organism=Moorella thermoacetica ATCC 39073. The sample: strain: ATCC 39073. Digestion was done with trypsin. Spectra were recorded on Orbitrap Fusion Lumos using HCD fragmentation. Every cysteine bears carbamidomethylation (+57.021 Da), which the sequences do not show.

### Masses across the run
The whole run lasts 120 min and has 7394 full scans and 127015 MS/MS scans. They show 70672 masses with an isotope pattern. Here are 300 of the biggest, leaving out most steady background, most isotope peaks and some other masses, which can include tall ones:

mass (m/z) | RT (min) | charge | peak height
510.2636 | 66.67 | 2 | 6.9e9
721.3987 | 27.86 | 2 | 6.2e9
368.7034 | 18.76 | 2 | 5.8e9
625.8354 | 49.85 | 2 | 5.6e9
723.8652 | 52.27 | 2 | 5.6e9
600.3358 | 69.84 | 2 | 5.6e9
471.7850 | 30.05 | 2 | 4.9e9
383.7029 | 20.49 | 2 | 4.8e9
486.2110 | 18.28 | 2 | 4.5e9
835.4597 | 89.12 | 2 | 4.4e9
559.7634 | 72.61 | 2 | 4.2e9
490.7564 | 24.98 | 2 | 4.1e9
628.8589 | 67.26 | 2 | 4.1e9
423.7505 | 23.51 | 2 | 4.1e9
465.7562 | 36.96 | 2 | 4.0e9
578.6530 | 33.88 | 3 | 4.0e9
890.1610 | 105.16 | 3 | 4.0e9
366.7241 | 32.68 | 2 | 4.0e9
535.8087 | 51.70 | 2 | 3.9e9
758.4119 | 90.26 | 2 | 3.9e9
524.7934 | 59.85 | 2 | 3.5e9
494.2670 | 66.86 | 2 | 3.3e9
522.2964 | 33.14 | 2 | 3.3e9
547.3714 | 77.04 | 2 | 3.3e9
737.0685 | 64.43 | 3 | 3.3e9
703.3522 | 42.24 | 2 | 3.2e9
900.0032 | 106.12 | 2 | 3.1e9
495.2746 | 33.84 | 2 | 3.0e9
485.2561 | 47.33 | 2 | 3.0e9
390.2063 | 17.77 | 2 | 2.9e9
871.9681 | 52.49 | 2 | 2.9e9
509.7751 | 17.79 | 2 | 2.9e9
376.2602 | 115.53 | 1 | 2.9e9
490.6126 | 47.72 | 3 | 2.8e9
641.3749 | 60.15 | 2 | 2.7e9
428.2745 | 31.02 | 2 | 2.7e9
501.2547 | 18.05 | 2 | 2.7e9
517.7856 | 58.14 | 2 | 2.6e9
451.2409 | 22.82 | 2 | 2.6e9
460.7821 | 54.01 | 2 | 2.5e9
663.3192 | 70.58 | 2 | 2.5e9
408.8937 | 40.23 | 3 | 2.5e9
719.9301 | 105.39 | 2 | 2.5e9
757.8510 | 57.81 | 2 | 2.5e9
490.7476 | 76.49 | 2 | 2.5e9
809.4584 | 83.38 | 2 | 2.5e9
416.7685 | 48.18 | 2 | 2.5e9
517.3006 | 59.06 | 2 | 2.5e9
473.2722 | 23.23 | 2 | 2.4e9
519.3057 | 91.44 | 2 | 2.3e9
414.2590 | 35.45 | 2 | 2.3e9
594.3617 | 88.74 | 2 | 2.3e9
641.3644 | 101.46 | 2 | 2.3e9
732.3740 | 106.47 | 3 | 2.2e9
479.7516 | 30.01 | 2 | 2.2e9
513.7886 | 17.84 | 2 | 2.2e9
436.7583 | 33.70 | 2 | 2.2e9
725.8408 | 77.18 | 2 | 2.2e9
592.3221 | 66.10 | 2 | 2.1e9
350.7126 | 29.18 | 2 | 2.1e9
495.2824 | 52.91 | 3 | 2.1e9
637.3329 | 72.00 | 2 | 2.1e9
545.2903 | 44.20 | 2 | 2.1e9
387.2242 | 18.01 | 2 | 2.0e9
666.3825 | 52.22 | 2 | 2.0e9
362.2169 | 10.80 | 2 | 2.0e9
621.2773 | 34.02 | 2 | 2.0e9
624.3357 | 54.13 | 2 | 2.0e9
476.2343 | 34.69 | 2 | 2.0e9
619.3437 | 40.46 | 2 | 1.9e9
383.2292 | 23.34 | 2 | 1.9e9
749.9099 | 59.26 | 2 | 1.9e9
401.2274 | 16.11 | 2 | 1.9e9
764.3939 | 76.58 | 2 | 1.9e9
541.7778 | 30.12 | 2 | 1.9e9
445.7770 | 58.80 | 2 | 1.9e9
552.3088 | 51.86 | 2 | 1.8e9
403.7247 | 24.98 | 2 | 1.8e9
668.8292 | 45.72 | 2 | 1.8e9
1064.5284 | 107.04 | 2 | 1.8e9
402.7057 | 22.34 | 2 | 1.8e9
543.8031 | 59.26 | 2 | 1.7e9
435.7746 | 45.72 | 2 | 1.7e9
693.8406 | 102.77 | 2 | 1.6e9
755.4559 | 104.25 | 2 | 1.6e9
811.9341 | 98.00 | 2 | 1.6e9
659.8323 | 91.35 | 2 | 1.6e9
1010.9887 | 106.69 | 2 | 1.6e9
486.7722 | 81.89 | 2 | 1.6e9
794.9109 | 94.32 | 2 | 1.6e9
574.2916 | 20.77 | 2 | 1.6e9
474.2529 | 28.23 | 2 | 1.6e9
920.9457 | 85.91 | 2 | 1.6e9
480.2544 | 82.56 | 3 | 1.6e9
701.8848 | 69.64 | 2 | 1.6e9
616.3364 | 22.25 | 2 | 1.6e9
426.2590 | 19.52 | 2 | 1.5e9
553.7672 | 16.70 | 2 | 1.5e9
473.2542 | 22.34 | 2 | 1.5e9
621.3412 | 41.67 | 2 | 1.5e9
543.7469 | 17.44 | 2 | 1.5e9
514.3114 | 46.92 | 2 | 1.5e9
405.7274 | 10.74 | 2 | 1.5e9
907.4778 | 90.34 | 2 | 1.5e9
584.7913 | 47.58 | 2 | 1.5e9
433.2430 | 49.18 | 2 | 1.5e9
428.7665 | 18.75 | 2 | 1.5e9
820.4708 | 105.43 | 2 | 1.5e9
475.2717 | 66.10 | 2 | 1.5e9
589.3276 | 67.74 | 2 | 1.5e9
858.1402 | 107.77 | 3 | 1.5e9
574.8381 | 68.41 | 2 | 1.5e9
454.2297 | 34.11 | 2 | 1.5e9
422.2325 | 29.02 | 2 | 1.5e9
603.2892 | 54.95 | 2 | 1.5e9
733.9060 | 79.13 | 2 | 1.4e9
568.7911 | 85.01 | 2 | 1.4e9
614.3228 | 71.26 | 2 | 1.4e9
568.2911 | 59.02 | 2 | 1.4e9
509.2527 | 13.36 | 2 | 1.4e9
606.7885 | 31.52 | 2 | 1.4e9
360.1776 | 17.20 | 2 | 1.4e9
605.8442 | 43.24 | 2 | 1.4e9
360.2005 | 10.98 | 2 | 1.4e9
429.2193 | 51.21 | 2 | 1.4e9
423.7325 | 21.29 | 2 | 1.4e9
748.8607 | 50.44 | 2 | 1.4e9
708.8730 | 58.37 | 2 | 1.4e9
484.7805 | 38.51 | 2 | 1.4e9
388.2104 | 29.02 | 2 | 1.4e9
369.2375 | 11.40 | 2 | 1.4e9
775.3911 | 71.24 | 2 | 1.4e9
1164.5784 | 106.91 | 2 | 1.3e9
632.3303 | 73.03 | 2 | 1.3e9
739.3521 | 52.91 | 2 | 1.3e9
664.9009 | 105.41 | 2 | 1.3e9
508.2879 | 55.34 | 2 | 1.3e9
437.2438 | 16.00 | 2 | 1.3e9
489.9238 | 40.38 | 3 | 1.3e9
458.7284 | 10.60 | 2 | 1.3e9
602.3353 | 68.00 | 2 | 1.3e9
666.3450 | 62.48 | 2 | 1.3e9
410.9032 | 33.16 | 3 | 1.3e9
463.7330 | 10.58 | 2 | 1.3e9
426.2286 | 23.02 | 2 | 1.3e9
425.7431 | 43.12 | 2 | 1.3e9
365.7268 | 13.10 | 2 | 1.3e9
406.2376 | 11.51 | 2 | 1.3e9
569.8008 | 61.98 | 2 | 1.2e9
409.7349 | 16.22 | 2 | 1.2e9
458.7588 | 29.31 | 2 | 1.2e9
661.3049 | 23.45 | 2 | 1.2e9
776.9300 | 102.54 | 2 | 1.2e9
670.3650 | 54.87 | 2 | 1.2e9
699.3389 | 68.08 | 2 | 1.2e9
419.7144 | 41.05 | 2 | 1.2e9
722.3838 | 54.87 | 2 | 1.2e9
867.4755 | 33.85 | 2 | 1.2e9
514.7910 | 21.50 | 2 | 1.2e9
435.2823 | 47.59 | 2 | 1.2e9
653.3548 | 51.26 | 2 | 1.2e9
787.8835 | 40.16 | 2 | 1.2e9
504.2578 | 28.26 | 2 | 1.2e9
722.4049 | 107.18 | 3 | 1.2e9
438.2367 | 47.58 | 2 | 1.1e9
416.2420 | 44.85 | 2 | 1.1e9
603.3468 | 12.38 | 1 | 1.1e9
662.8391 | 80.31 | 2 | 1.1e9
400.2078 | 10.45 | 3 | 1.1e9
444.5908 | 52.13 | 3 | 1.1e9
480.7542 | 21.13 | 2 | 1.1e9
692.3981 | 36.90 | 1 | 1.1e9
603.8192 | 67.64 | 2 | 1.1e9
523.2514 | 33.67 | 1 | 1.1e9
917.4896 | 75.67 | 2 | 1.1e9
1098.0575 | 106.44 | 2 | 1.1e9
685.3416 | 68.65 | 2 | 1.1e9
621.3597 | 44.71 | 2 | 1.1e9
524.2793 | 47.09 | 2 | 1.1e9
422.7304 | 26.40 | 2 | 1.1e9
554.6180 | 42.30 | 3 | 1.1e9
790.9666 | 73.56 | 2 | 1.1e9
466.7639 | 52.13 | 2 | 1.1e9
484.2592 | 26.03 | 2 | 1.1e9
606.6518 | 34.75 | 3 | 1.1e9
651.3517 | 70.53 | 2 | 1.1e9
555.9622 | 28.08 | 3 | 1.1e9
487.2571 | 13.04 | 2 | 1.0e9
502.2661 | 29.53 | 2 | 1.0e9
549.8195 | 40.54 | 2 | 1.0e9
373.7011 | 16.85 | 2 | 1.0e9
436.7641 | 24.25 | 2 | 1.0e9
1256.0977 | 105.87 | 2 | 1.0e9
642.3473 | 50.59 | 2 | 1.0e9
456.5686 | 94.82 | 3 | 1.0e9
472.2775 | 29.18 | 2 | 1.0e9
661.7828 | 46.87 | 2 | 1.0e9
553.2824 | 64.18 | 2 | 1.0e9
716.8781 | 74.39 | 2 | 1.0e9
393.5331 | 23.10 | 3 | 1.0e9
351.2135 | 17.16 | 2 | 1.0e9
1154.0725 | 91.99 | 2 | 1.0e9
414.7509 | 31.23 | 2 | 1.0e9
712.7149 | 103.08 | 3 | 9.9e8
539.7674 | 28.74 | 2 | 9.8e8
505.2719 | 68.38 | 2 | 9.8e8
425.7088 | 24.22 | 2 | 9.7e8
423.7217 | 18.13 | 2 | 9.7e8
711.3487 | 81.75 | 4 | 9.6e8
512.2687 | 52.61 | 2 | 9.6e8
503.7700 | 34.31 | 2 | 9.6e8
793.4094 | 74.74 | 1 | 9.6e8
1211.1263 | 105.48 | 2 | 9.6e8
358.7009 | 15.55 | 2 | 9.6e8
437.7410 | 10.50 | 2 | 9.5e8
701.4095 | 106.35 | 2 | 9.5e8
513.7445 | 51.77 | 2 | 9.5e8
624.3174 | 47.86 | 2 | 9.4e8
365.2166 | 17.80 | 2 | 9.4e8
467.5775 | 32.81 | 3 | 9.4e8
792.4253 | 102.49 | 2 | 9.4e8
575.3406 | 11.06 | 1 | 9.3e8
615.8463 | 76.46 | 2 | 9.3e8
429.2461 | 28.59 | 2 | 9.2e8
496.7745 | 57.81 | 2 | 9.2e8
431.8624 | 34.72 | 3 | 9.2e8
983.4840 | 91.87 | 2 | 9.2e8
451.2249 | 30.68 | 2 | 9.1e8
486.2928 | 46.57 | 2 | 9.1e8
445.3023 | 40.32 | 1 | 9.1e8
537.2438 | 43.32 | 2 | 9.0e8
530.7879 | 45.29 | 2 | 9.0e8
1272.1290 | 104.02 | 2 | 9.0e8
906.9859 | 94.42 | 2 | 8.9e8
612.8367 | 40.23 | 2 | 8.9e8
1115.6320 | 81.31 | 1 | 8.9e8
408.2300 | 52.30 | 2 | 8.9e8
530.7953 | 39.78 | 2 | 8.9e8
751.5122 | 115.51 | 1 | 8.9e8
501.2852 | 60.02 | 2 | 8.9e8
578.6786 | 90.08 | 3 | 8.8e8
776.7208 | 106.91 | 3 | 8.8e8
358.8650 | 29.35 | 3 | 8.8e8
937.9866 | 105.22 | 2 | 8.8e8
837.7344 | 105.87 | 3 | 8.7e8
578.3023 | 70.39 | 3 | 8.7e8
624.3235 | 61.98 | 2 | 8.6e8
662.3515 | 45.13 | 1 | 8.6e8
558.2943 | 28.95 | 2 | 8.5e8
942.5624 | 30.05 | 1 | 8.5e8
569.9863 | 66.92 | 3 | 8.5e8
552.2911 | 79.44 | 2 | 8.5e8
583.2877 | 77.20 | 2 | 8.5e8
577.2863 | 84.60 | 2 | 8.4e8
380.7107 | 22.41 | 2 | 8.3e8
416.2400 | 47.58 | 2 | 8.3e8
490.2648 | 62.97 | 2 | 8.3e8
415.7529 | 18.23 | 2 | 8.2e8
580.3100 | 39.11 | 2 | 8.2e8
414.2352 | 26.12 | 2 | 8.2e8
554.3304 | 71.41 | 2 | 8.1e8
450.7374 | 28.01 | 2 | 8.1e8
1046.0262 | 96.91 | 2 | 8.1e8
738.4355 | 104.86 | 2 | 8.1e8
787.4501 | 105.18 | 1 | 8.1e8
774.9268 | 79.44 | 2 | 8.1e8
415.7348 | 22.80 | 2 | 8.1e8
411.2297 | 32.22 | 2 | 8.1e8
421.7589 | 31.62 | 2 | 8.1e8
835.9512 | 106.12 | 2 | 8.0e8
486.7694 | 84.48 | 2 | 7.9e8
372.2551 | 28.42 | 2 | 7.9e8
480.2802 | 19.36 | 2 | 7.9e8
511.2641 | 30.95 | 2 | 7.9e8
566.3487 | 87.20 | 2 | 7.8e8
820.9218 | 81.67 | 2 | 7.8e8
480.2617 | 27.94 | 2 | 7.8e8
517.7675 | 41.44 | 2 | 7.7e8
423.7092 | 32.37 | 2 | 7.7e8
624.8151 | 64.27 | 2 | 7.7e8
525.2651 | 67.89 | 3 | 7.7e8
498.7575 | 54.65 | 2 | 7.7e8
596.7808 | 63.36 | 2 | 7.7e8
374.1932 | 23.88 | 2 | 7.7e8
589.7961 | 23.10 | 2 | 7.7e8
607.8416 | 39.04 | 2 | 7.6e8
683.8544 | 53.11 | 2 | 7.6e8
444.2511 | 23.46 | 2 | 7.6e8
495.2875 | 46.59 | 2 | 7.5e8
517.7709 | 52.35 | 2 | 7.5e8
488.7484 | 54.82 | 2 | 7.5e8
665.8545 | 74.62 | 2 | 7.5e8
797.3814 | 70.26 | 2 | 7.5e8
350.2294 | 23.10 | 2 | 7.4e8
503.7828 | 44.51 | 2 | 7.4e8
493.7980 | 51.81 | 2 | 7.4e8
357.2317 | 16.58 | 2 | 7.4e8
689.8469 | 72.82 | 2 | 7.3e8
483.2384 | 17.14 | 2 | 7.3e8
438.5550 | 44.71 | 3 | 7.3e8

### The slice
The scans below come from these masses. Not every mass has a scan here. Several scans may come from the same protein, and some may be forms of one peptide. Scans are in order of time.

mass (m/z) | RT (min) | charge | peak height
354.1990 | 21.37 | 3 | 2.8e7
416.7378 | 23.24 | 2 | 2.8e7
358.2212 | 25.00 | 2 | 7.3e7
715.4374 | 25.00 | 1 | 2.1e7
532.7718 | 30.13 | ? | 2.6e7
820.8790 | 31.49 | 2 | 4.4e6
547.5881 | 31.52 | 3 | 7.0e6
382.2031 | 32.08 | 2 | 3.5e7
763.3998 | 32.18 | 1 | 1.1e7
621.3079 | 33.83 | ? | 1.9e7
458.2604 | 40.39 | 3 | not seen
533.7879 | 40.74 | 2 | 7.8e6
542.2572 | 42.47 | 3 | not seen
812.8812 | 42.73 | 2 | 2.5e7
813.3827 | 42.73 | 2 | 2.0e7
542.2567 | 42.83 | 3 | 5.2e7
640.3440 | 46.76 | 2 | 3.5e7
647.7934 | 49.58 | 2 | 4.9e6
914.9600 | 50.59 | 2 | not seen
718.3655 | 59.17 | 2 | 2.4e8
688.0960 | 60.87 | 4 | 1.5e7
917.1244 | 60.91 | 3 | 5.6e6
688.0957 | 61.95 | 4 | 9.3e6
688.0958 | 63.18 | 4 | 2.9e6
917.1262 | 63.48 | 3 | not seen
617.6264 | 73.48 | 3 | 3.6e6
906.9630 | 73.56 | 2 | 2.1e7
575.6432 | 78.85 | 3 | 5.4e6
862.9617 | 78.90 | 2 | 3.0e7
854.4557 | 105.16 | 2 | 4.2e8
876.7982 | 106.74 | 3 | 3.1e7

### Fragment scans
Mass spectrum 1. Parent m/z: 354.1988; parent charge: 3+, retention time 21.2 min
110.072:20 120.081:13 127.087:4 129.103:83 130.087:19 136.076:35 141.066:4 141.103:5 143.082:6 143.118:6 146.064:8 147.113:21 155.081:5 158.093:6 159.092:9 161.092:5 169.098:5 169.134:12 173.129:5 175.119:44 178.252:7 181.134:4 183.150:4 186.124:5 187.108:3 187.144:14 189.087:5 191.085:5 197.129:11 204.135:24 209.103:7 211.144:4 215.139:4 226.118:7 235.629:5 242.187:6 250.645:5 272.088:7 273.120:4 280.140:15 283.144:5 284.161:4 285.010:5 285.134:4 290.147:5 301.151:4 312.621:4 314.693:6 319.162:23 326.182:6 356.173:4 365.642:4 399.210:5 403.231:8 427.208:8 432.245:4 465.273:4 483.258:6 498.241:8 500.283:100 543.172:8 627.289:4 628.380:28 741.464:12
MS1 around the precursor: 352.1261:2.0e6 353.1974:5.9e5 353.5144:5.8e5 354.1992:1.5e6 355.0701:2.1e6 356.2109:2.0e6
Best candidate: MSTIKPLDR - 99%
Fragment matches: {"y1": 175.119, "y2": 290.147, "y3": 403.231, "y4": 500.283, "y4^2": 250.645, "y5": 628.380, "y5^2": 314.693, "y6": 741.464, "y8^2": 465.273, "y1-NH3": 158.093, "y2-NH3": 273.120, "y4-NH3": 483.258, "a2": 191.085}

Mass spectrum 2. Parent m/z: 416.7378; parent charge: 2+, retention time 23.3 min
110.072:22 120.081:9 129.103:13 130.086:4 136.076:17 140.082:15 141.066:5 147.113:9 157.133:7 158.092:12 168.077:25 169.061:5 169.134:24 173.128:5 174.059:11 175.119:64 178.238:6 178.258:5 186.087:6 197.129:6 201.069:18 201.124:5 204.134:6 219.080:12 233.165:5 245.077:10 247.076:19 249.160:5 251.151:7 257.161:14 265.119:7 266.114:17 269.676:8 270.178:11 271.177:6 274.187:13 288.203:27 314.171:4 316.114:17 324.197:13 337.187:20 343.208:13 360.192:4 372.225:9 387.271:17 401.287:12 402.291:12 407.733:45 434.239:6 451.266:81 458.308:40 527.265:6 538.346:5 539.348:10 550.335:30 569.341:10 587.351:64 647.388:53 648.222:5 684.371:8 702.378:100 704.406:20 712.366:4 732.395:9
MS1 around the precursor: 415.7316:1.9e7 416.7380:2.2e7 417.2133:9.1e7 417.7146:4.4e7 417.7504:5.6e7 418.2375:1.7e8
Best candidate: QGPVYIR - 50%; alternatively QGPVYLR - 50%
Leucine and isoleucine cannot be told apart here.
Fragment matches under the best match: {"y1": 175.119, "y2": 288.203, "y3": 451.266, "y4": 550.335, "y5": 647.388, "y5^2": 324.197, "y6": 704.406, "b2": 186.087, "y2-NH3": 271.177, "y3-NH3": 434.239, "b2-H2O": 168.077, "b2-NH3": 169.061, "b3-NH3": 266.114, "b5-H2O": 527.265, "a2": 158.092, "p-H2O^2": 407.733, "int. PV-CO": 169.134, "int. PV": 197.129, "int. PVY": 360.192, "immonium Y": 136.076}

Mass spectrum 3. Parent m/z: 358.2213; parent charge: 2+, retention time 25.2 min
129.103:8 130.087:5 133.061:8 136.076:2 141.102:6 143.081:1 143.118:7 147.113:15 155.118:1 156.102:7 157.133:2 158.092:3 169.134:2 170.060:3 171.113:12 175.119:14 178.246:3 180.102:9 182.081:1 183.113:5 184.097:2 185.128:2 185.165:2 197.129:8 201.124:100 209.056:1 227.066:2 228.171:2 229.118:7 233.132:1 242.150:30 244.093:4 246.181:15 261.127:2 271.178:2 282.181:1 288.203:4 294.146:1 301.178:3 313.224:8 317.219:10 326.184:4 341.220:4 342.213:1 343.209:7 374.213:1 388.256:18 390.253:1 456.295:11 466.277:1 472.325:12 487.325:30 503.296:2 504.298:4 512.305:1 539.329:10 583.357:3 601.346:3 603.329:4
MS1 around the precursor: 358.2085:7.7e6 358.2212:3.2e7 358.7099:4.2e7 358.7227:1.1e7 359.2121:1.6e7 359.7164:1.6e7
Best candidate: DIVAAVK - 98%
Fragment matches: {"y1": 147.113, "y2": 246.181, "y3": 317.219, "y4": 388.256, "y5": 487.325, "b2": 229.118, "y1-H2O": 129.103, "y1-NH3": 130.087, "y2-H2O": 228.171, "a2": 201.124, "int. AA": 143.081, "int. VA-CO": 143.118, "int. VA": 171.113, "int. VAA": 242.150, "int. VAAV": 341.220}

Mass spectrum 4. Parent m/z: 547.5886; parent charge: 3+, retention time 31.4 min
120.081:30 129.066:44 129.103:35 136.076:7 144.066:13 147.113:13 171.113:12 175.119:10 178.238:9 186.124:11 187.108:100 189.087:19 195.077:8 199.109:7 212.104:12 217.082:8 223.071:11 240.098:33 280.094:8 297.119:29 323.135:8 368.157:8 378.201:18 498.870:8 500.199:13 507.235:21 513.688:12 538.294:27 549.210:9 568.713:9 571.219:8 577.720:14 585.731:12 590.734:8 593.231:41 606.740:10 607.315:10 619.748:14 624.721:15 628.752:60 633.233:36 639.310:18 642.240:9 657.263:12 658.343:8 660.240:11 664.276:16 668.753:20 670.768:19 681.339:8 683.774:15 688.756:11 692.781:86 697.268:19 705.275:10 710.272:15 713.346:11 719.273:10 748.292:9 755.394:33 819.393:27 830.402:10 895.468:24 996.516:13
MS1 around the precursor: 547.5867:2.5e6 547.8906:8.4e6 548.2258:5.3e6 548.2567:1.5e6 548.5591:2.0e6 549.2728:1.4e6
Best candidate: DTFGESGKPDELM(ox)AK - 90%
Fragment matches: {"y1": 147.113, "y5": 607.315, "y7": 819.393, "y12^2": 639.310, "b2": 217.082, "y1-H2O": 129.103, "y6-CH4SO": 658.343, "y7-CH4SO": 755.394, "a2": 189.087, "immonium F": 120.081}

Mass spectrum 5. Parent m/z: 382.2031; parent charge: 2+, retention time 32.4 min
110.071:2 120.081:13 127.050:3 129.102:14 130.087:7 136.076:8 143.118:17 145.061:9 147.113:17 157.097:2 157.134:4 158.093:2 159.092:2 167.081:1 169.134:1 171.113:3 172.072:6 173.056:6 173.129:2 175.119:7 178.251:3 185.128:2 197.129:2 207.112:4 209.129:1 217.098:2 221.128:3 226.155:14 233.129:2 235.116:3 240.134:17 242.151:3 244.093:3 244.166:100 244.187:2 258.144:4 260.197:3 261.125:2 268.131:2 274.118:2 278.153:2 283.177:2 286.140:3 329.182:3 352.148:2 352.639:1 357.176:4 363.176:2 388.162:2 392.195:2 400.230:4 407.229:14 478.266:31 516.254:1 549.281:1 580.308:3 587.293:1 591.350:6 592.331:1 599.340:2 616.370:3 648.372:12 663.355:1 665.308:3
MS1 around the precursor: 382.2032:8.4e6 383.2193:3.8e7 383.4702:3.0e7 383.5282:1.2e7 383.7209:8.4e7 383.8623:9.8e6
Best candidate: N(deam)GIAYPK - 99%
Fragment matches: {"y1": 147.113, "y2": 244.166, "y3": 407.229, "y4": 478.266, "y5": 591.350, "y6": 648.372, "b2": 173.056, "b3": 286.140, "b4": 357.176, "y1-H2O": 129.102, "y1-NH3": 130.087, "y2-H2O": 226.155, "b3-H2O": 268.131, "a2": 145.061, "a3": 258.144, "a4": 329.182, "int. GI-CO": 143.118, "int. IA-CO": 157.134, "int. GI": 171.113, "int. IA": 185.128, "int. YP-CO": 233.129, "int. GIA": 242.151, "int. YP": 261.125, "immonium Y": 136.076}

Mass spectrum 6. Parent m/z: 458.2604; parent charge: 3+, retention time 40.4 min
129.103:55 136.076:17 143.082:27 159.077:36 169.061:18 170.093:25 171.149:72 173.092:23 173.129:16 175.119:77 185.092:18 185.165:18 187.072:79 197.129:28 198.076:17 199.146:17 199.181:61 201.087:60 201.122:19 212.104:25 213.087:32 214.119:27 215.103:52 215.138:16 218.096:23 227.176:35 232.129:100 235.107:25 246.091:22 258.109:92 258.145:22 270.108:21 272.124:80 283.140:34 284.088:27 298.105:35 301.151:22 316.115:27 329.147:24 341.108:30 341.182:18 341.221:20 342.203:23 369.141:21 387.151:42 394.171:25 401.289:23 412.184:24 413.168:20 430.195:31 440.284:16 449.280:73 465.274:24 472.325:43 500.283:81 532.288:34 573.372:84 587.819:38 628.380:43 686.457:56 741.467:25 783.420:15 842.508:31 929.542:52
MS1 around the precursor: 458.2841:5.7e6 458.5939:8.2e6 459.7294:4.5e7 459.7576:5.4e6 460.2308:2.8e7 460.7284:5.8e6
Against scan 1, the neutral mass is about 312.18 Da heavier. The peaks in common include that scan's y1, y4, y5, y6 and y8^2.
Best candidate: VVNMSTIKPLDR - 99%
Fragment matches: {"y1": 175.119, "y4": 500.283, "y5": 628.380, "y6": 741.467, "y7": 842.508, "y8": 929.542, "y8^2": 465.274, "y10^2": 587.819, "b2": 199.146, "a2": 171.149}

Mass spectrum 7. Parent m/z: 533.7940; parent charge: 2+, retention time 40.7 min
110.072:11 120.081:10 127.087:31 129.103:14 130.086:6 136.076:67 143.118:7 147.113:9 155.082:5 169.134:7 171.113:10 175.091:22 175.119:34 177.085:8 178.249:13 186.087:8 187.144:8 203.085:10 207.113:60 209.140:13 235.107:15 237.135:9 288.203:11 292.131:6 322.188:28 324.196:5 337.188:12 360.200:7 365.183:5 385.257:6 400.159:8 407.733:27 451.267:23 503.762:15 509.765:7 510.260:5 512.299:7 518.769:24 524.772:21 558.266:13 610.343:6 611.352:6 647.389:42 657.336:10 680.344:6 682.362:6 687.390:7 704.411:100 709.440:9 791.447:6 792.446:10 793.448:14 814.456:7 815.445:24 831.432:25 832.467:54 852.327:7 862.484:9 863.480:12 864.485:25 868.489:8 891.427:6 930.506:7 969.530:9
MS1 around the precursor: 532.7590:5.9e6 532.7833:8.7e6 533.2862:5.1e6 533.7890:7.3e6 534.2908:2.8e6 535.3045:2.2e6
Best candidate: AYQGPVYIR - 90%
Fragment matches: {"y1": 175.119, "y2": 288.203, "y3": 451.267, "y5": 647.389, "y5^2": 324.196, "y6": 704.411, "y7": 832.467, "b2": 235.107, "y6-NH3": 687.390, "y7-NH3": 815.445, "a2": 207.113, "int. GP-CO": 127.087, "int. GP": 155.082, "int. QG": 186.087, "int. YQ": 292.131, "immonium Y": 136.076}

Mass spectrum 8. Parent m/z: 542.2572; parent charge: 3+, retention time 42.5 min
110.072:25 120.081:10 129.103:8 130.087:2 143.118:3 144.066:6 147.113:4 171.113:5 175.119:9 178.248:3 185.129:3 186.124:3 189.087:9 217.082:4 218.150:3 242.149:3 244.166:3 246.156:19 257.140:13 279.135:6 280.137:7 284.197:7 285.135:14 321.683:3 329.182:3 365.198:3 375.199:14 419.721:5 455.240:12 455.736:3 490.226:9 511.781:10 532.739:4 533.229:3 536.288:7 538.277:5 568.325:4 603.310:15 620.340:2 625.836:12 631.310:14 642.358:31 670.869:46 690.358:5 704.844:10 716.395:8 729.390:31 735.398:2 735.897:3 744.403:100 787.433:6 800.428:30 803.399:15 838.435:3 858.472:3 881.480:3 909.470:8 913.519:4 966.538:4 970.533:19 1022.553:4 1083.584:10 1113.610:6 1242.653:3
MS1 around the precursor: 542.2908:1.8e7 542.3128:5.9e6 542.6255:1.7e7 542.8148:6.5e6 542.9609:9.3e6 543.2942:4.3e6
Against scan 4, the neutral mass is about 15.99 Da lighter. The peaks in common include that scan's b2 and y1. Shifted by that mass, divided by the ion's charge: scan 4's y7 to 803.399, y12^2 to 631.310.
Best candidate: DTFGESGKPDELMAK - 90%
Fragment matches: {"y1": 147.113, "y2": 218.150, "y7": 803.399, "y10^2": 538.277, "y12^2": 631.310, "y13^2": 704.844, "b2": 217.082, "y1-H2O": 129.103, "y1-NH3": 130.087, "a2": 189.087, "immonium F": 120.081}
Further peaks fit a co-eluting peptide: HFTRPGAAALLDEAR (3+), giving y1 175.119, y2 246.156, b2 285.135, y3 375.199, y4 490.226, y5 603.310, y6 716.395, y7 787.433, b8 838.435, y8 858.472, b9 909.470, b10 1022.553, y11 1083.584

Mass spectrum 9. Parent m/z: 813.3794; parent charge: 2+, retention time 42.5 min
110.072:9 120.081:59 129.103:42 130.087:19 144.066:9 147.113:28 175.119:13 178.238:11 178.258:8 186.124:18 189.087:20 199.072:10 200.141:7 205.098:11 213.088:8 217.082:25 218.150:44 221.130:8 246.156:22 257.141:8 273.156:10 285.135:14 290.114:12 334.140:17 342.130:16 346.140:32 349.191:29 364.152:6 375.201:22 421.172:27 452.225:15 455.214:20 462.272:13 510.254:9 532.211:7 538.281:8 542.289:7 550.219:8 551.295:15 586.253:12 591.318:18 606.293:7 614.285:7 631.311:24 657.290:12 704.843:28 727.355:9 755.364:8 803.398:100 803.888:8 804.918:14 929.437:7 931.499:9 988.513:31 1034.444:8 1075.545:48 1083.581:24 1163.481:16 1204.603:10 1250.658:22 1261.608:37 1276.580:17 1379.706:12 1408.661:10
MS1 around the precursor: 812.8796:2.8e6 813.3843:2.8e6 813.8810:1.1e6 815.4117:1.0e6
Best candidate: DTFGESGKPDELMAK selected as M+1 - 99%
Fragment matches: {"y1": 147.113, "y2": 218.150, "y3": 349.191, "y4": 462.272, "y5": 591.318, "y7": 803.398, "y8": 931.499, "y9": 988.513, "y10": 1075.545, "y10^2": 538.281, "y11": 1204.603, "y12": 1261.608, "y12^2": 631.311, "y13^2": 704.843, "y14^2": 755.364, "b2": 217.082, "b3": 364.152, "b4": 421.172, "b5": 550.219, "b10": 1034.444, "b11": 1163.481, "b12": 1276.580, "y1-H2O": 129.103, "y1-NH3": 130.087, "y2-H2O": 200.141, "b2-H2O": 199.072, "b3-H2O": 346.140, "b5-H2O": 532.211, "a2": 189.087, "int. GK": 186.124, "int. FG": 205.098, "int. PD": 213.088, "int. SGK": 273.156, "int. FGE": 334.140, "int. PDE": 342.130, "int. PDEL": 455.214, "int. PDELM": 586.253, "int. PDELMA": 657.290, "immonium F": 120.081}

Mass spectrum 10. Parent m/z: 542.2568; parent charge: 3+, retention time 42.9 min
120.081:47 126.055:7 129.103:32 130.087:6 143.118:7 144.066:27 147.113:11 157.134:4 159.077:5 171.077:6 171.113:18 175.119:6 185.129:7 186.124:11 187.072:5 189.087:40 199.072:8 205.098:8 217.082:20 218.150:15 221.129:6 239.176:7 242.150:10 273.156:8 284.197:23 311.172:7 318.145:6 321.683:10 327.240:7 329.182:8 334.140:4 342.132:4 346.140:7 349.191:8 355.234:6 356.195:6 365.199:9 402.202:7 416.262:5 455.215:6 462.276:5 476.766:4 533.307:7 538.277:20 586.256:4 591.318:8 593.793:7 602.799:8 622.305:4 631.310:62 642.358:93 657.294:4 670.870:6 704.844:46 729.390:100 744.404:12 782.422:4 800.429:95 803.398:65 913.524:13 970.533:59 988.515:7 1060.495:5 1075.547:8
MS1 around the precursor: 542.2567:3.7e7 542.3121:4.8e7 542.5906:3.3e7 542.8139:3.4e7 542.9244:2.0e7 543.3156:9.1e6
Same precursor as scan 8 and at about the same time. The peaks in common include scan 8's b2, y1, y2, y7, y10^2, y12^2 and y13^2.
Best candidate: DTFGESGKPDELMAK - 99%
Fragment matches: {"y1": 147.113, "y2": 218.150, "y3": 349.191, "y4": 462.276, "y5": 591.318, "y7": 803.398, "y7^2": 402.202, "y9": 988.515, "y10": 1075.547, "y10^2": 538.277, "y11^2": 602.799, "y12^2": 631.310, "y13^2": 704.844, "b2": 217.082, "y1-H2O": 129.103, "y1-NH3": 130.087, "y11-H2O^2": 593.793, "y12-H2O^2": 622.305, "b2-H2O": 199.072, "b3-H2O": 346.140, "a2": 189.087, "int. SGK": 273.156, "int. FGE": 334.140, "int. PDE": 342.132, "int. PDEL": 455.215, "int. PDELM": 586.256, "int. PDELMA": 657.294, "immonium F": 120.081}
Further peaks fit a co-eluting peptide: IGLASPEQIR (2+), giving b2 171.113, y1 175.119, b3 284.197, b4 355.234, y3 416.262, y5 642.358, y6 729.390, y7 800.429, y9 970.533

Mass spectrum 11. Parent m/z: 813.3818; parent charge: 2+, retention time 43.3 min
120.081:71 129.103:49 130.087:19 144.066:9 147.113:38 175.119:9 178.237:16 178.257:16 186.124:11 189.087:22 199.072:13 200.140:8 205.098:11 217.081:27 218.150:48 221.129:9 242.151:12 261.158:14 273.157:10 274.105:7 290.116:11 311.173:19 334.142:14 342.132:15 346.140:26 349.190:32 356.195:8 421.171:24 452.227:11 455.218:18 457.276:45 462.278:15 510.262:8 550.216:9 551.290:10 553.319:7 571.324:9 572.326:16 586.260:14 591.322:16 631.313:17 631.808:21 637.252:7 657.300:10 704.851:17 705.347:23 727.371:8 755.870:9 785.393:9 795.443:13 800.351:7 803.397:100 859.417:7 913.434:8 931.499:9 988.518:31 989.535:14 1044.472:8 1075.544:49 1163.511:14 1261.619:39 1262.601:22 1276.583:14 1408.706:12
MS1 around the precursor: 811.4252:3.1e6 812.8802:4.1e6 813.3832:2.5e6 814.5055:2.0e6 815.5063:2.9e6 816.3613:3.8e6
Best candidate: DTFGESGKPDELMAK selected as M+1 - 99%
Fragment matches: {"y1": 147.113, "y2": 218.150, "y3": 349.190, "y4": 462.278, "y5": 591.322, "y7": 803.397, "y8": 931.499, "y9": 988.518, "y10": 1075.544, "y12": 1261.619, "y12^2": 631.313, "y13": 1408.706, "y13^2": 704.851, "b2": 217.081, "b4": 421.171, "b5": 550.216, "b6": 637.252, "b11": 1163.511, "b12": 1276.583, "y1-H2O": 129.103, "y1-NH3": 130.087, "y2-H2O": 200.140, "y7-H2O": 785.393, "b2-H2O": 199.072, "b3-H2O": 346.140, "a2": 189.087, "int. GK": 186.124, "int. FG": 205.098, "int. SGK": 273.157, "int. GES": 274.105, "int. FGE": 334.142, "int. PDE": 342.132, "int. PDEL": 455.218, "int. PDELM": 586.260, "int. PDELMA": 657.300, "immonium F": 120.081, "y13^2 M+1": 705.347}

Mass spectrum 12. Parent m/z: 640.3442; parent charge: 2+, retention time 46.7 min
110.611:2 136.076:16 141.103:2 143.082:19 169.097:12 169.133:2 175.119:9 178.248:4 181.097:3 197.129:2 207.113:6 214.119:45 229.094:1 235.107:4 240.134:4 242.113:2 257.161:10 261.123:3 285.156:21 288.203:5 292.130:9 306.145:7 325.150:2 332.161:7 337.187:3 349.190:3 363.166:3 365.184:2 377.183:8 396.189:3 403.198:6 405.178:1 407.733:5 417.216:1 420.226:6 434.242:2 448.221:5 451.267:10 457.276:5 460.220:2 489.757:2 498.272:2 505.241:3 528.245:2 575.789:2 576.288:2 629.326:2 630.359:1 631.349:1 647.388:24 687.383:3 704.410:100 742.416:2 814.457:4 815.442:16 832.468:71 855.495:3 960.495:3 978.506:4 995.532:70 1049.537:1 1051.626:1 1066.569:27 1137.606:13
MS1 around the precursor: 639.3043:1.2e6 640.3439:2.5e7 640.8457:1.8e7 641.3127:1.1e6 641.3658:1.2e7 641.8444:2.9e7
Compared with scan 7, the neutral mass is about 213.10 Da heavier. Shared peaks include scan 7's y1, y2, y3, y5, y6 and y7.
Best candidate: AAAAYQGPVYIR - 99%
Fragment matches: {"y1": 175.119, "y2": 288.203, "y3": 451.267, "y5": 647.388, "y6": 704.410, "y7": 832.468, "y8": 995.532, "y8^2": 498.272, "y9": 1066.569, "y10": 1137.606, "b2": 143.082, "b3": 214.119, "b4": 285.156, "b5": 448.221, "y3-NH3": 434.242, "y5-NH3": 630.359, "y6-NH3": 687.383, "y7-NH3": 815.442, "y8-NH3": 978.506, "y8-NH3^2": 489.757, "y9-NH3": 1049.537, "a4": 257.161, "a5": 420.226, "int. PV-CO": 169.133, "int. PV": 197.129, "int. AY-CO": 207.113, "int. AY": 235.107, "int. YQ": 292.130, "int. AAY": 306.145, "int. AYQ": 363.166, "int. AAAY": 377.183, "int. GPVY": 417.216, "immonium Y": 136.076}

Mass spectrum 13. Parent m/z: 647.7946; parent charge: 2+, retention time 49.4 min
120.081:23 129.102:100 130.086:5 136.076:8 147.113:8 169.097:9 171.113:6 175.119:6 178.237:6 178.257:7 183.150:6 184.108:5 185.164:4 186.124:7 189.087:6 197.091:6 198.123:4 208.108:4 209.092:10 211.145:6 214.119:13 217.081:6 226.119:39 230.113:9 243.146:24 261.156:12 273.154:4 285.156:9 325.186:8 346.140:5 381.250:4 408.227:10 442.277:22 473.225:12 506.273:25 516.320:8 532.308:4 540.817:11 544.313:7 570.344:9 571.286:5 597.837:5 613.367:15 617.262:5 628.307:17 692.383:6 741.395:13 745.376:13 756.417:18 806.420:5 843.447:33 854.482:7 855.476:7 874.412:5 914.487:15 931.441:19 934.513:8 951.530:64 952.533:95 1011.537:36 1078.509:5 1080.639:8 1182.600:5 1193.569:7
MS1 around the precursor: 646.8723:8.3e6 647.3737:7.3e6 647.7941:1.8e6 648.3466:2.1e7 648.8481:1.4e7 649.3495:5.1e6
Compared with scan 10, the neutral mass is about 330.17 Da lighter. The peaks in common include that scan's b2. Moved by the same mass: scan 10's y7 to 473.225 (y4 here), y10 to 745.376 (y7 here).
Best candidate: DTFGESGKPDEL - 90%
Fragment matches: {"y4": 473.225, "y7": 745.376, "y8": 874.412, "y9": 931.441, "y10": 1078.509, "b2": 217.081, "b3-H2O": 346.140, "a2": 189.087, "immonium F": 120.081}

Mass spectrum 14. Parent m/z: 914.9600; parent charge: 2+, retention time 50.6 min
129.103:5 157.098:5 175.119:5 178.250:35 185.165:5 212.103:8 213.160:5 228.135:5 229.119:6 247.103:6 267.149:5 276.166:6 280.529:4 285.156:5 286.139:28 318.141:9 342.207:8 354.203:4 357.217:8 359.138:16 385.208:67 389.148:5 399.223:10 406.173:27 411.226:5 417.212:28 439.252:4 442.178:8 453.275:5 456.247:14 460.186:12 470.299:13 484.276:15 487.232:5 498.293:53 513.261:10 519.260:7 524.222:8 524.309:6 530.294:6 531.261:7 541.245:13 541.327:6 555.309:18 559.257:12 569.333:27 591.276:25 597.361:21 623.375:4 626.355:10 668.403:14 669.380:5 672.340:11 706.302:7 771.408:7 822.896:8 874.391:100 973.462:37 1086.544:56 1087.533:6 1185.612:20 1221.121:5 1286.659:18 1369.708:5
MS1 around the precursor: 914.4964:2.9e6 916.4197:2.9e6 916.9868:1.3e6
Best candidate: AIPNM(ox)TVIVPADGEETR - 99%
Fragment matches: {"y1": 175.119, "y2": 276.166, "y5": 591.276, "y6": 706.302, "y8": 874.391, "y9": 973.462, "y9^2": 487.232, "y10": 1086.544, "y11": 1185.612, "y12": 1286.659, "y15^2": 822.896, "int. PNM(ox)": 359.138, "int. PNM(ox)T": 460.186, "int. PNM(ox)TV": 559.257, "int. PNM(ox)TVI": 672.340}

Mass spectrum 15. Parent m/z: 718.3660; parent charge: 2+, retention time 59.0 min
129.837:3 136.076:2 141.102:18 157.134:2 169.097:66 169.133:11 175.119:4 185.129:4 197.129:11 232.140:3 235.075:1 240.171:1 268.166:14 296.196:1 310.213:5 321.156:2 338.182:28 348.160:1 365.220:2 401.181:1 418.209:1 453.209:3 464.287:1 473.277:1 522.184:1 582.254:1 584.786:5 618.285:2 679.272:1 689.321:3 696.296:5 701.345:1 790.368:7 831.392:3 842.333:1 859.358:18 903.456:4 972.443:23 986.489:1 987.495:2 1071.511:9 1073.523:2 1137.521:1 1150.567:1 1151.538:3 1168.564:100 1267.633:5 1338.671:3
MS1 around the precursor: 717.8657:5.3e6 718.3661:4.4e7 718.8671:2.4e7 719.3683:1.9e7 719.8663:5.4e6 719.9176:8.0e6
Best candidate: PAVPVIYNEDYR - 99%
Fragment matches: {"y1": 175.119, "y2": 338.182, "y3": 453.209, "y4": 582.254, "y5": 696.296, "y6": 859.358, "y7": 972.443, "y8": 1071.511, "y9": 1168.564, "y9^2": 584.786, "y10": 1267.633, "y11": 1338.671, "b2": 169.097, "b3": 268.166, "b4": 365.220, "b5": 464.287, "y2-NH3": 321.156, "y5-NH3": 679.272, "y6-NH3": 842.333, "y9-NH3": 1151.538, "a2": 141.102, "a3": 240.171, "int. VP-CO": 169.133, "int. VP": 197.129, "int. VPV": 296.196, "int. PVI": 310.213, "int. PVIY": 473.277, "int. YNED": 522.184, "immonium Y": 136.076}

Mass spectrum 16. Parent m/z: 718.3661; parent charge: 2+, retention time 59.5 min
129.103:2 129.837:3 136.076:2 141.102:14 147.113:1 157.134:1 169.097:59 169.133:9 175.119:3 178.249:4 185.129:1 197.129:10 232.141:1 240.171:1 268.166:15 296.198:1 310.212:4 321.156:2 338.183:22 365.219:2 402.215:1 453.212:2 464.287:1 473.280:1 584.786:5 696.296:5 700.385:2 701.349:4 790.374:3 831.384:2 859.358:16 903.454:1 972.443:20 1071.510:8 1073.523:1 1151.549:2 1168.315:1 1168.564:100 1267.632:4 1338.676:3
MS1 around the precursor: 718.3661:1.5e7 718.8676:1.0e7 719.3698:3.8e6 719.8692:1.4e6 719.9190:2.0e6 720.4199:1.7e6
The same precursor as scan 15 and at about the same time. Recurring here: that scan's y5, y6, y7, y8, y9, y9^2, y10 and y11.
Best candidate: PAVPVIYNEDYR - 99%
Fragment matches: {"y1": 175.119, "y2": 338.183, "y3": 453.212, "y5": 696.296, "y6": 859.358, "y7": 972.443, "y8": 1071.510, "y9": 1168.564, "y9^2": 584.786, "y10": 1267.632, "y11": 1338.676, "b2": 169.097, "b3": 268.166, "b4": 365.219, "b5": 464.287, "y2-NH3": 321.156, "a2": 141.102, "a3": 240.171, "int. VP-CO": 169.133, "int. VP": 197.129, "int. VPV": 296.198, "int. PVI": 310.212, "immonium Y": 136.076}

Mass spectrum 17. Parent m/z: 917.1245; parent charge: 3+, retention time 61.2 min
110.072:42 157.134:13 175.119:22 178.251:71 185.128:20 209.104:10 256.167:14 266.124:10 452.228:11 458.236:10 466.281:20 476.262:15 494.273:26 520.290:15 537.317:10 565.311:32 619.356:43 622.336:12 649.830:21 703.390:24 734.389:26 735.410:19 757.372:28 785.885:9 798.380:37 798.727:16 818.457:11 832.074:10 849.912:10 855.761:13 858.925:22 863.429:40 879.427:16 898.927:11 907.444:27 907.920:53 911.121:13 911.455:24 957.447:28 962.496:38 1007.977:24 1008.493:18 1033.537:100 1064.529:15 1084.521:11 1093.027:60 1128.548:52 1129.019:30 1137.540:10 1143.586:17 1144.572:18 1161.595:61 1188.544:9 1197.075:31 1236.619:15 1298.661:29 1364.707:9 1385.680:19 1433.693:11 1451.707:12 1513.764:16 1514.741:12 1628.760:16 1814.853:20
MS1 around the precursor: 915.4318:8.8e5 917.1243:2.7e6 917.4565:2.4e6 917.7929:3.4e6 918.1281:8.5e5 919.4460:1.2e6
Best candidate: IAATHAGLTVGEDGASHQAVEDVTLMR - 99%
Fragment matches: {"y1": 175.119, "y4": 520.290, "y5": 619.356, "y6": 734.389, "y7": 863.429, "y8": 962.496, "y9": 1033.537, "y10": 1161.595, "y11": 1298.661, "y11^2": 649.830, "y12": 1385.680, "y14": 1513.764, "y14^2": 757.372, "y15": 1628.760, "y16^2": 879.427, "y17": 1814.853, "y17^2": 907.920, "y18^2": 957.447, "y19^2": 1007.977, "y20^2": 1064.529, "y21^2": 1093.027, "y22^2": 1128.548, "y23^2": 1197.075, "y24^3": 832.074, "b2": 185.128, "b3": 256.167, "b5": 494.273, "b6": 565.311, "b7": 622.336, "b8": 735.410, "b13": 1236.619, "b15": 1364.707, "b16": 1451.707, "b18^2": 858.925, "b21^2": 1008.493, "y10-H2O": 1143.586, "y10-NH3": 1144.572, "y17-H2O^2": 898.927, "y21-NH3^2": 1084.521, "y23-NH3^2": 1188.544, "b5-H2O": 476.262, "b9-H2O": 818.457, "b16-H2O": 1433.693, "b17-H2O^2": 785.885, "b18-H2O^2": 849.912, "a2": 157.134, "a5": 466.281, "a6": 537.317, "p-H2O^3": 911.121, "p-NH3^3": 911.455, "int. HA": 209.104, "int. HQ": 266.124, "immonium H": 110.072}

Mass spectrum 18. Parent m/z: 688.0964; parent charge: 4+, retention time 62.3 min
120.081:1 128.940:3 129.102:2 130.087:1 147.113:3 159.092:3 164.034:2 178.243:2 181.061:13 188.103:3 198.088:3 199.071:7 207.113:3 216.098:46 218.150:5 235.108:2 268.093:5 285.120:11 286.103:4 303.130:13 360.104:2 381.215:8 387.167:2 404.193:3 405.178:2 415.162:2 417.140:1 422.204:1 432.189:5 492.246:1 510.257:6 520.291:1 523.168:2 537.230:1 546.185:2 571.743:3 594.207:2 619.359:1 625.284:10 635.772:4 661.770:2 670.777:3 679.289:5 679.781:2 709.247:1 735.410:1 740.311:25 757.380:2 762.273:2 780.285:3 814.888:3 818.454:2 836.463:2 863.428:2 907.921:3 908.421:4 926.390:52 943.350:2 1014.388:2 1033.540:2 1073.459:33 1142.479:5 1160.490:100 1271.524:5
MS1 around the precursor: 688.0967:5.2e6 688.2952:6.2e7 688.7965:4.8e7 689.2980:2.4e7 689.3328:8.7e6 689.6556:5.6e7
Same neutral mass as scan 17, in a different charge state. The peaks in common include that scan's b8, y4, y5, y7, y9, y14^2 and y17^2.
Best candidate: IAATHAGLTVGEDGASHQAVEDVTLMR - 90%
Fragment matches: {"y4": 520.291, "y5": 619.359, "y7": 863.428, "y9": 1033.540, "y14^2": 757.380, "y15^2": 814.888, "y17^2": 907.921, "b8": 735.410, "b9": 836.463, "b9-H2O": 818.454, "y17^2 M+1": 908.421}
Further peaks fit a co-eluting peptide: SQSFWDDEYAK (2+), giving y1 147.113, b2 216.098, y2 218.150, b3 303.130, y3 381.215, y4 510.257, y5 625.284, y6 740.311, y7 926.390, y8 1073.459, y9 1160.490

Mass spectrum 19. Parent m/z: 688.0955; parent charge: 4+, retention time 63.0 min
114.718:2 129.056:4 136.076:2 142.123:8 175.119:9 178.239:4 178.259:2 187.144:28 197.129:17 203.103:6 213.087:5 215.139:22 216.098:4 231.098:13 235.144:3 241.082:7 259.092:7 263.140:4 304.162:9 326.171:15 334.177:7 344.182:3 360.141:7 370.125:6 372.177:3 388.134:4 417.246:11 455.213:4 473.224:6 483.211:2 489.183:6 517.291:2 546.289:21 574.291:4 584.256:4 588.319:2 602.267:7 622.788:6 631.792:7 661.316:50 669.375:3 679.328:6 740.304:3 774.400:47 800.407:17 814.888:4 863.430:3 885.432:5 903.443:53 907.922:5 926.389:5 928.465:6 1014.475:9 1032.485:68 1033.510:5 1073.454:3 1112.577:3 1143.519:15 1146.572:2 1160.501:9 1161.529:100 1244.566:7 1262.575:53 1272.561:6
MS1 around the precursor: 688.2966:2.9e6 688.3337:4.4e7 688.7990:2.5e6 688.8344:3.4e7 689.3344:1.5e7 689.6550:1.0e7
The same neutral mass as scan 17, at another charge, but 2 min later. Recurring here: that scan's y1, y7 and y17^2.
Best candidate: IAATHAGLTVGEDGASHQAVEDVTLMR - 60%
Fragment matches: {"y1": 175.119, "y7": 863.430, "y15^2": 814.888, "y17^2": 907.922, "b19-H2O^2": 885.432}
Further peaks fit a co-eluting peptide: ITEEELDELER (2+), giving b2 215.139, y2 304.162, b3 344.182, y3 417.246, b4 473.224, y4 546.289, b5 602.267, y5 661.316, y6 774.400, y7 903.443, y8 1032.485, y9 1161.529, y10 1262.575

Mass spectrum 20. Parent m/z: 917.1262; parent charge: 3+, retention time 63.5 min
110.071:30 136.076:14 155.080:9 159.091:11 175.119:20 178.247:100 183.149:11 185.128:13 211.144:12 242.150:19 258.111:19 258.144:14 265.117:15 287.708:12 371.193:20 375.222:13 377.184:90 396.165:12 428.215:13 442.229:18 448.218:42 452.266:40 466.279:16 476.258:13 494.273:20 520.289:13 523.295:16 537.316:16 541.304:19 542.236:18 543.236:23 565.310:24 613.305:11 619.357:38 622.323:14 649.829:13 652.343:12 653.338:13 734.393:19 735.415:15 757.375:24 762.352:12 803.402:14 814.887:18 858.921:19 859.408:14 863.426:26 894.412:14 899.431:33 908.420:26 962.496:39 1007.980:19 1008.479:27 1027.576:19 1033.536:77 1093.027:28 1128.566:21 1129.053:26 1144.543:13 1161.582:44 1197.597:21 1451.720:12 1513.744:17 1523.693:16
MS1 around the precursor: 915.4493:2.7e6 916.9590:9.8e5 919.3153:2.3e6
The same neutral mass as scan 18, in a different charge state. Shared peaks include that scan's b8, y4, y5, y7, y9, y14^2 and y15^2.
Best candidate: IAATHAGLTVGEDGASHQAVEDVTLMR - 99%
Fragment matches: {"y1": 175.119, "y4": 520.289, "y5": 619.357, "y6": 734.393, "y7": 863.426, "y8": 962.496, "y9": 1033.536, "y10": 1161.582, "y11^2": 649.829, "y14": 1513.744, "y14^2": 757.375, "y15^2": 814.887, "y19^2": 1007.980, "y21^2": 1093.027, "y22^2": 1128.566, "b2": 185.128, "b5": 494.273, "b6": 565.310, "b7": 622.323, "b8": 735.415, "b16": 1451.720, "b18^2": 858.921, "b21^2": 1008.479, "b5-H2O": 476.258, "a5": 466.279, "a6": 537.316, "int. AGL": 242.150, "int. TVG": 258.144, "int. QAVE": 428.215, "immonium H": 110.071}

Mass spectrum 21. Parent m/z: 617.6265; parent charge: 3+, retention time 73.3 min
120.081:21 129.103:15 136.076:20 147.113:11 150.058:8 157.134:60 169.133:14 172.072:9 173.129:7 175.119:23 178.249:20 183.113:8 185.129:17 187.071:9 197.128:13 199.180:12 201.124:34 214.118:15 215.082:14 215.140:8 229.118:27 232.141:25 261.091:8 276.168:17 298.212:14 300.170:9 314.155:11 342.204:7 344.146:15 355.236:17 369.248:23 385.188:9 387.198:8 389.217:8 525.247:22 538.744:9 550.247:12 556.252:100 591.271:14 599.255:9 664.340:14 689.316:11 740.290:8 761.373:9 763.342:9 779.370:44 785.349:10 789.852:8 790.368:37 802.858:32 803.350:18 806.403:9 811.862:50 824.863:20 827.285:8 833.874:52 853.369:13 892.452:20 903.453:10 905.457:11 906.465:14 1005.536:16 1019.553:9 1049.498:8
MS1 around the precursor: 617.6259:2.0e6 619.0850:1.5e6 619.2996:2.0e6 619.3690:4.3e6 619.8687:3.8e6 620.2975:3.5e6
Best candidate: AIPNMTVIVPADGEETR with a calcium ion in place of two protons (+37.947 Da); the site is not settled - 40%
Fragment matches: {"y1": 175.119, "y2": 276.168, "y5": 591.271, "y14^2": 785.349, "y15^2": 833.874, "y15^3": 556.252, "b2": 185.129, "y3-H2O": 387.198, "y15-H2O^2": 824.863, "b10-NH3": 1019.553, "a2": 157.134}

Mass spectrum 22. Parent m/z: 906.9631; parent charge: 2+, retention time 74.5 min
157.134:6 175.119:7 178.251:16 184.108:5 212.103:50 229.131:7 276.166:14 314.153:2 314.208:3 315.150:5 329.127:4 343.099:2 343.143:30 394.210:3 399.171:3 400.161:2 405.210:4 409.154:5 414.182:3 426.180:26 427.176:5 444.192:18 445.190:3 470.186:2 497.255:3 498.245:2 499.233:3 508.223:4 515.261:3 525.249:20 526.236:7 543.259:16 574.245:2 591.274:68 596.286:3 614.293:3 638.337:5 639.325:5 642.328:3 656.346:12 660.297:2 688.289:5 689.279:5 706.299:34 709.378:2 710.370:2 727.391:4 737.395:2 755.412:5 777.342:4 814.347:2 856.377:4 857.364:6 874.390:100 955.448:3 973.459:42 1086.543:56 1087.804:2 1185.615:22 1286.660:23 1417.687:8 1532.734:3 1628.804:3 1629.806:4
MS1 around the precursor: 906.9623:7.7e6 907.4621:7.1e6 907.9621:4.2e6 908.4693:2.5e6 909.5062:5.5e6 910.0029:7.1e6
Relative to scan 14, the neutral mass is about 15.99 Da lighter. Shared peaks include scan 14's y2, y5, y6, y8, y9, y10, y11 and y12.
Best candidate: AIPNMTVIVPADGEETR - 99%
Fragment matches: {"y1": 175.119, "y2": 276.166, "y3": 405.210, "y5": 591.274, "y6": 706.299, "y7": 777.342, "y8": 874.390, "y9": 973.459, "y10": 1086.543, "y11": 1185.615, "y12": 1286.660, "y13": 1417.687, "y15": 1628.804, "y5-NH3": 574.245, "y6-H2O": 688.289, "y6-NH3": 689.279, "y8-H2O": 856.377, "y8-NH3": 857.364, "y9-H2O": 955.448, "b7-H2O": 709.378, "a2": 157.134, "int. PN-CO": 184.108, "int. PN": 212.103, "int. TVI": 314.208, "int. PNM": 343.143, "int. PNMT": 444.192, "int. PADGE": 470.186, "int. PNMTV": 543.259, "int. PNMTVI": 656.346, "y15 M+1": 1629.806}

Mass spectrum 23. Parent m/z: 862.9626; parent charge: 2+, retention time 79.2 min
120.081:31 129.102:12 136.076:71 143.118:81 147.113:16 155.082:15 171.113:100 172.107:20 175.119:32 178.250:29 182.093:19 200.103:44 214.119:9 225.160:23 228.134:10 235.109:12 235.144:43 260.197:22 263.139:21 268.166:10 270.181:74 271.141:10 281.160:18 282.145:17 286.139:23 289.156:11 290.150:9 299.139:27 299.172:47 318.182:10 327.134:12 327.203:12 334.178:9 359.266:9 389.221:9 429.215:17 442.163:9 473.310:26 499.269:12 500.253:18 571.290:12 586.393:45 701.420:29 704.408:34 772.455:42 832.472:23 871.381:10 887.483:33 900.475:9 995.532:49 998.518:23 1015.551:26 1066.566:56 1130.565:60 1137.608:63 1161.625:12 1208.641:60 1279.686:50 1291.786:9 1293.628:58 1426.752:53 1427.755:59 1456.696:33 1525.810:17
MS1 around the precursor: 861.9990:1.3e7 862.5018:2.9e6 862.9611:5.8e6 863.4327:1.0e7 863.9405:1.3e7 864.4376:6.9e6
Relative to scan 12, this peptide measures about 445.24 Da heavier. The peaks in common include that scan's y1, y6, y7, y8, y9 and y10.
Best candidate: QAVFAAAAYQGPVYIR - 99%
Fragment matches: {"y1": 175.119, "y6": 704.408, "y7": 832.472, "y8": 995.532, "y9": 1066.566, "y10": 1137.608, "y11": 1208.641, "y12": 1279.686, "y13": 1426.752, "y14": 1525.810, "b2": 200.103, "b3": 299.172, "b2-H2O": 182.093, "b3-H2O": 281.160, "b3-NH3": 282.145, "b4-NH3": 429.215, "b5-H2O": 499.269, "b5-NH3": 500.253, "b6-NH3": 571.290, "a2": 172.107, "int. GP": 155.082, "int. AAA": 214.119, "int. AY": 235.109, "int. VY-CO": 235.144, "int. VY": 263.139, "int. FAA": 290.150, "int. AVF": 318.182, "int. AVFA": 389.221, "immonium F": 120.081, "immonium Y": 136.076, "y13 M+1": 1427.755}
Further peaks fit a co-eluting peptide: AVVYYDQDADLNVLK (2+), giving y1 147.113, b2 171.113, y2 260.197, b3 270.181, y3 359.266, y4 473.310, y5 586.393, y6 701.420, y7 772.455, y8 887.483, y10 1130.565, y11 1293.628, y12 1456.696

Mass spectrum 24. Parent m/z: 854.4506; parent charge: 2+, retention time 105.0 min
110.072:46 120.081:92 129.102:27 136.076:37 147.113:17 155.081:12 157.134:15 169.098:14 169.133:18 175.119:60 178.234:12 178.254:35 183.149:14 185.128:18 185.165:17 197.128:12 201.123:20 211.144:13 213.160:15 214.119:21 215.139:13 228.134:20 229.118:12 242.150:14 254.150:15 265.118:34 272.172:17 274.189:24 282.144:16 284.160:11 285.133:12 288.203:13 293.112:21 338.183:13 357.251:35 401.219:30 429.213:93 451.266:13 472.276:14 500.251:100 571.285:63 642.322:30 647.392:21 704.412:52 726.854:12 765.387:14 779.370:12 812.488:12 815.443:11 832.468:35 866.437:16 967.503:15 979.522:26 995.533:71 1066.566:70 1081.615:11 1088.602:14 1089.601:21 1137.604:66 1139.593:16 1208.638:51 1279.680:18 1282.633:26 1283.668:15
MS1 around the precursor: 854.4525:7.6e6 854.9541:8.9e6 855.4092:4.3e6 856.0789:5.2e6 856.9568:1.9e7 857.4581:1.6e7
Relative to scan 23, this peptide measures about 17.02 Da lighter. Recurring here: that scan's y1, y6, y7, y8, y9, y10, y11 and y12. Shifted by that mass: that scan's b3 to 282.144.
Best candidate: (pyro)-QAVFAAAAYQGPVYIR - 99%
Fragment matches: {"y1": 175.119, "y2": 288.203, "y3": 451.266, "y5": 647.392, "y6": 704.412, "y7": 832.468, "y8": 995.533, "y9": 1066.566, "y10": 1137.604, "y11": 1208.638, "y12": 1279.680, "b3": 282.144, "b4": 429.213, "b5": 500.251, "b6": 571.285, "b7": 642.322, "y7-NH3": 815.443, "b3-NH3": 265.118, "a2": 155.081, "a3": 254.150, "a4": 401.219, "int. PV-CO": 169.133, "int. PV": 197.128, "int. AAA": 214.119, "immonium F": 120.081, "immonium Y": 136.076}
Further peaks fit a co-eluting peptide: EYVNLFEAGIVDPLK (2+), giving y1 147.113, b2 293.112, y3 357.251, y4 472.276, y8 812.488, y10 1088.602

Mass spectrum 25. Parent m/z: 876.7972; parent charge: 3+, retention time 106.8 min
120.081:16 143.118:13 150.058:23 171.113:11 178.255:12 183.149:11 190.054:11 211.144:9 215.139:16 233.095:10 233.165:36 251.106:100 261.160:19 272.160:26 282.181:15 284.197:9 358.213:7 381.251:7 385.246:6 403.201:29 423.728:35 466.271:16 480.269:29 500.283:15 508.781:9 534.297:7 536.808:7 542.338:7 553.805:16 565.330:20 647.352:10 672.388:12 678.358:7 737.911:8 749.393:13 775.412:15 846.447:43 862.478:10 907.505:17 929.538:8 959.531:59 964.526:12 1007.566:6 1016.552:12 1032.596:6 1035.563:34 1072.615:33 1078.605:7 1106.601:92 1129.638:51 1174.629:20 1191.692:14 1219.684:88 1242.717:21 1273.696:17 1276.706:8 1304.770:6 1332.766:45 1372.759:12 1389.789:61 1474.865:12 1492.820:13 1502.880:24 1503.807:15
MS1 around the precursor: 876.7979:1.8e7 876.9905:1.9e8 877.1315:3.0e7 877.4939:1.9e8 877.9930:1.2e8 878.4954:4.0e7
Best candidate: AAEELAAAGLEVMVVNMSTIKPLDR - 90%
Fragment matches: {"y4": 500.283, "y8": 929.538, "y10": 1174.629, "y11": 1273.696, "y12": 1372.759, "y13": 1503.807}

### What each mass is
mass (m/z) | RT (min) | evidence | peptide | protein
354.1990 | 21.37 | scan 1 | MSTIKPLDR | Transketolase subunit B (Q2RLW7)
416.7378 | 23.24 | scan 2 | QGPVYIR (I or L uncertain) | Transketolase subunit B (Q2RLW7)
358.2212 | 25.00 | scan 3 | DIVAAVK | Transketolase subunit B (Q2RLW7)
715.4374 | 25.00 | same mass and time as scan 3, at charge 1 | DIVAAVK | Transketolase subunit B (Q2RLW7)
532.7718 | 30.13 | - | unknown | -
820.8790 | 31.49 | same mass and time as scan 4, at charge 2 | DTFGESGKPDELM(ox)AK | Transketolase subunit B (Q2RLW7)
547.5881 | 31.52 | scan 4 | DTFGESGKPDELM(ox)AK | Transketolase subunit B (Q2RLW7)
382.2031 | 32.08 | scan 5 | N(deam)GIAYPK | Transketolase subunit B (Q2RLW7)
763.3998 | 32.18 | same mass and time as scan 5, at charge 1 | N(deam)GIAYPK | Transketolase subunit B (Q2RLW7)
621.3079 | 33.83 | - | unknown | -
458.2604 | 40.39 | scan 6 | VVNMSTIKPLDR | Transketolase subunit B (Q2RLW7)
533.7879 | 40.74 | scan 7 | AYQGPVYIR | Transketolase subunit B (Q2RLW7)
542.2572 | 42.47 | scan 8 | DTFGESGKPDELMAK | Transketolase subunit B (Q2RLW7)
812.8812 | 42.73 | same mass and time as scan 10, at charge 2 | DTFGESGKPDELMAK | Transketolase subunit B (Q2RLW7)
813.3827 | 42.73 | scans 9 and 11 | DTFGESGKPDELMAK selected as M+1 | Transketolase subunit B (Q2RLW7)
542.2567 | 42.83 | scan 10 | DTFGESGKPDELMAK | Transketolase subunit B (Q2RLW7)
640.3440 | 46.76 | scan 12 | AAAAYQGPVYIR | Transketolase subunit B (Q2RLW7)
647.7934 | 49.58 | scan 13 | DTFGESGKPDEL | Transketolase subunit B (Q2RLW7)
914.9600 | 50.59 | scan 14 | AIPNM(ox)TVIVPADGEETR | Transketolase subunit B (Q2RLW7)
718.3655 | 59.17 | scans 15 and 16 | PAVPVIYNEDYR | Transketolase subunit B (Q2RLW7)
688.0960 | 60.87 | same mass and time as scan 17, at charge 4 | IAATHAGLTVGEDGASHQAVEDVTLMR | Transketolase subunit B (Q2RLW7)
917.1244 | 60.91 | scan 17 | IAATHAGLTVGEDGASHQAVEDVTLMR | Transketolase subunit B (Q2RLW7)
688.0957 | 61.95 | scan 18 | IAATHAGLTVGEDGASHQAVEDVTLMR | Transketolase subunit B (Q2RLW7)
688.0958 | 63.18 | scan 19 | IAATHAGLTVGEDGASHQAVEDVTLMR (uncertain) | Transketolase subunit B (Q2RLW7), if the peptide is right
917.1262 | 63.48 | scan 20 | IAATHAGLTVGEDGASHQAVEDVTLMR | Transketolase subunit B (Q2RLW7)
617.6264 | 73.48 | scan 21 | AIPNMTVIVPADGEETR, carrying a calcium ion in place of two protons (+37.947 Da) at an undetermined site (only a guess) | Transketolase subunit B (Q2RLW7), if the peptide is right
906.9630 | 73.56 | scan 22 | AIPNMTVIVPADGEETR | Transketolase subunit B (Q2RLW7)
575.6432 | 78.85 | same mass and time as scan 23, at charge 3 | QAVFAAAAYQGPVYIR | Transketolase subunit B (Q2RLW7)
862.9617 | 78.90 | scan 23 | QAVFAAAAYQGPVYIR | Transketolase subunit B (Q2RLW7)
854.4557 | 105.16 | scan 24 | (pyro)-QAVFAAAAYQGPVYIR | Transketolase subunit B (Q2RLW7)
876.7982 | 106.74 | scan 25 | AAEELAAAGLEVMVVNMSTIKPLDR | Transketolase subunit B (Q2RLW7)

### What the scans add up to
- Scans 1, 2, 3, 4, 5, 6, 7, 8, 9, 10, 11, 12, 13, 14, 15, 16, 17, 18, 20, 22, 23, 24 and 25: 14 peptides of Transketolase subunit B (Moth_0237, Q2RLW7). These scans cover residues 91-97, 102-161, 165-176, 206-230, 277-291 and 298-304 of its 311 residues. Scans 19 and 21 may belong here too.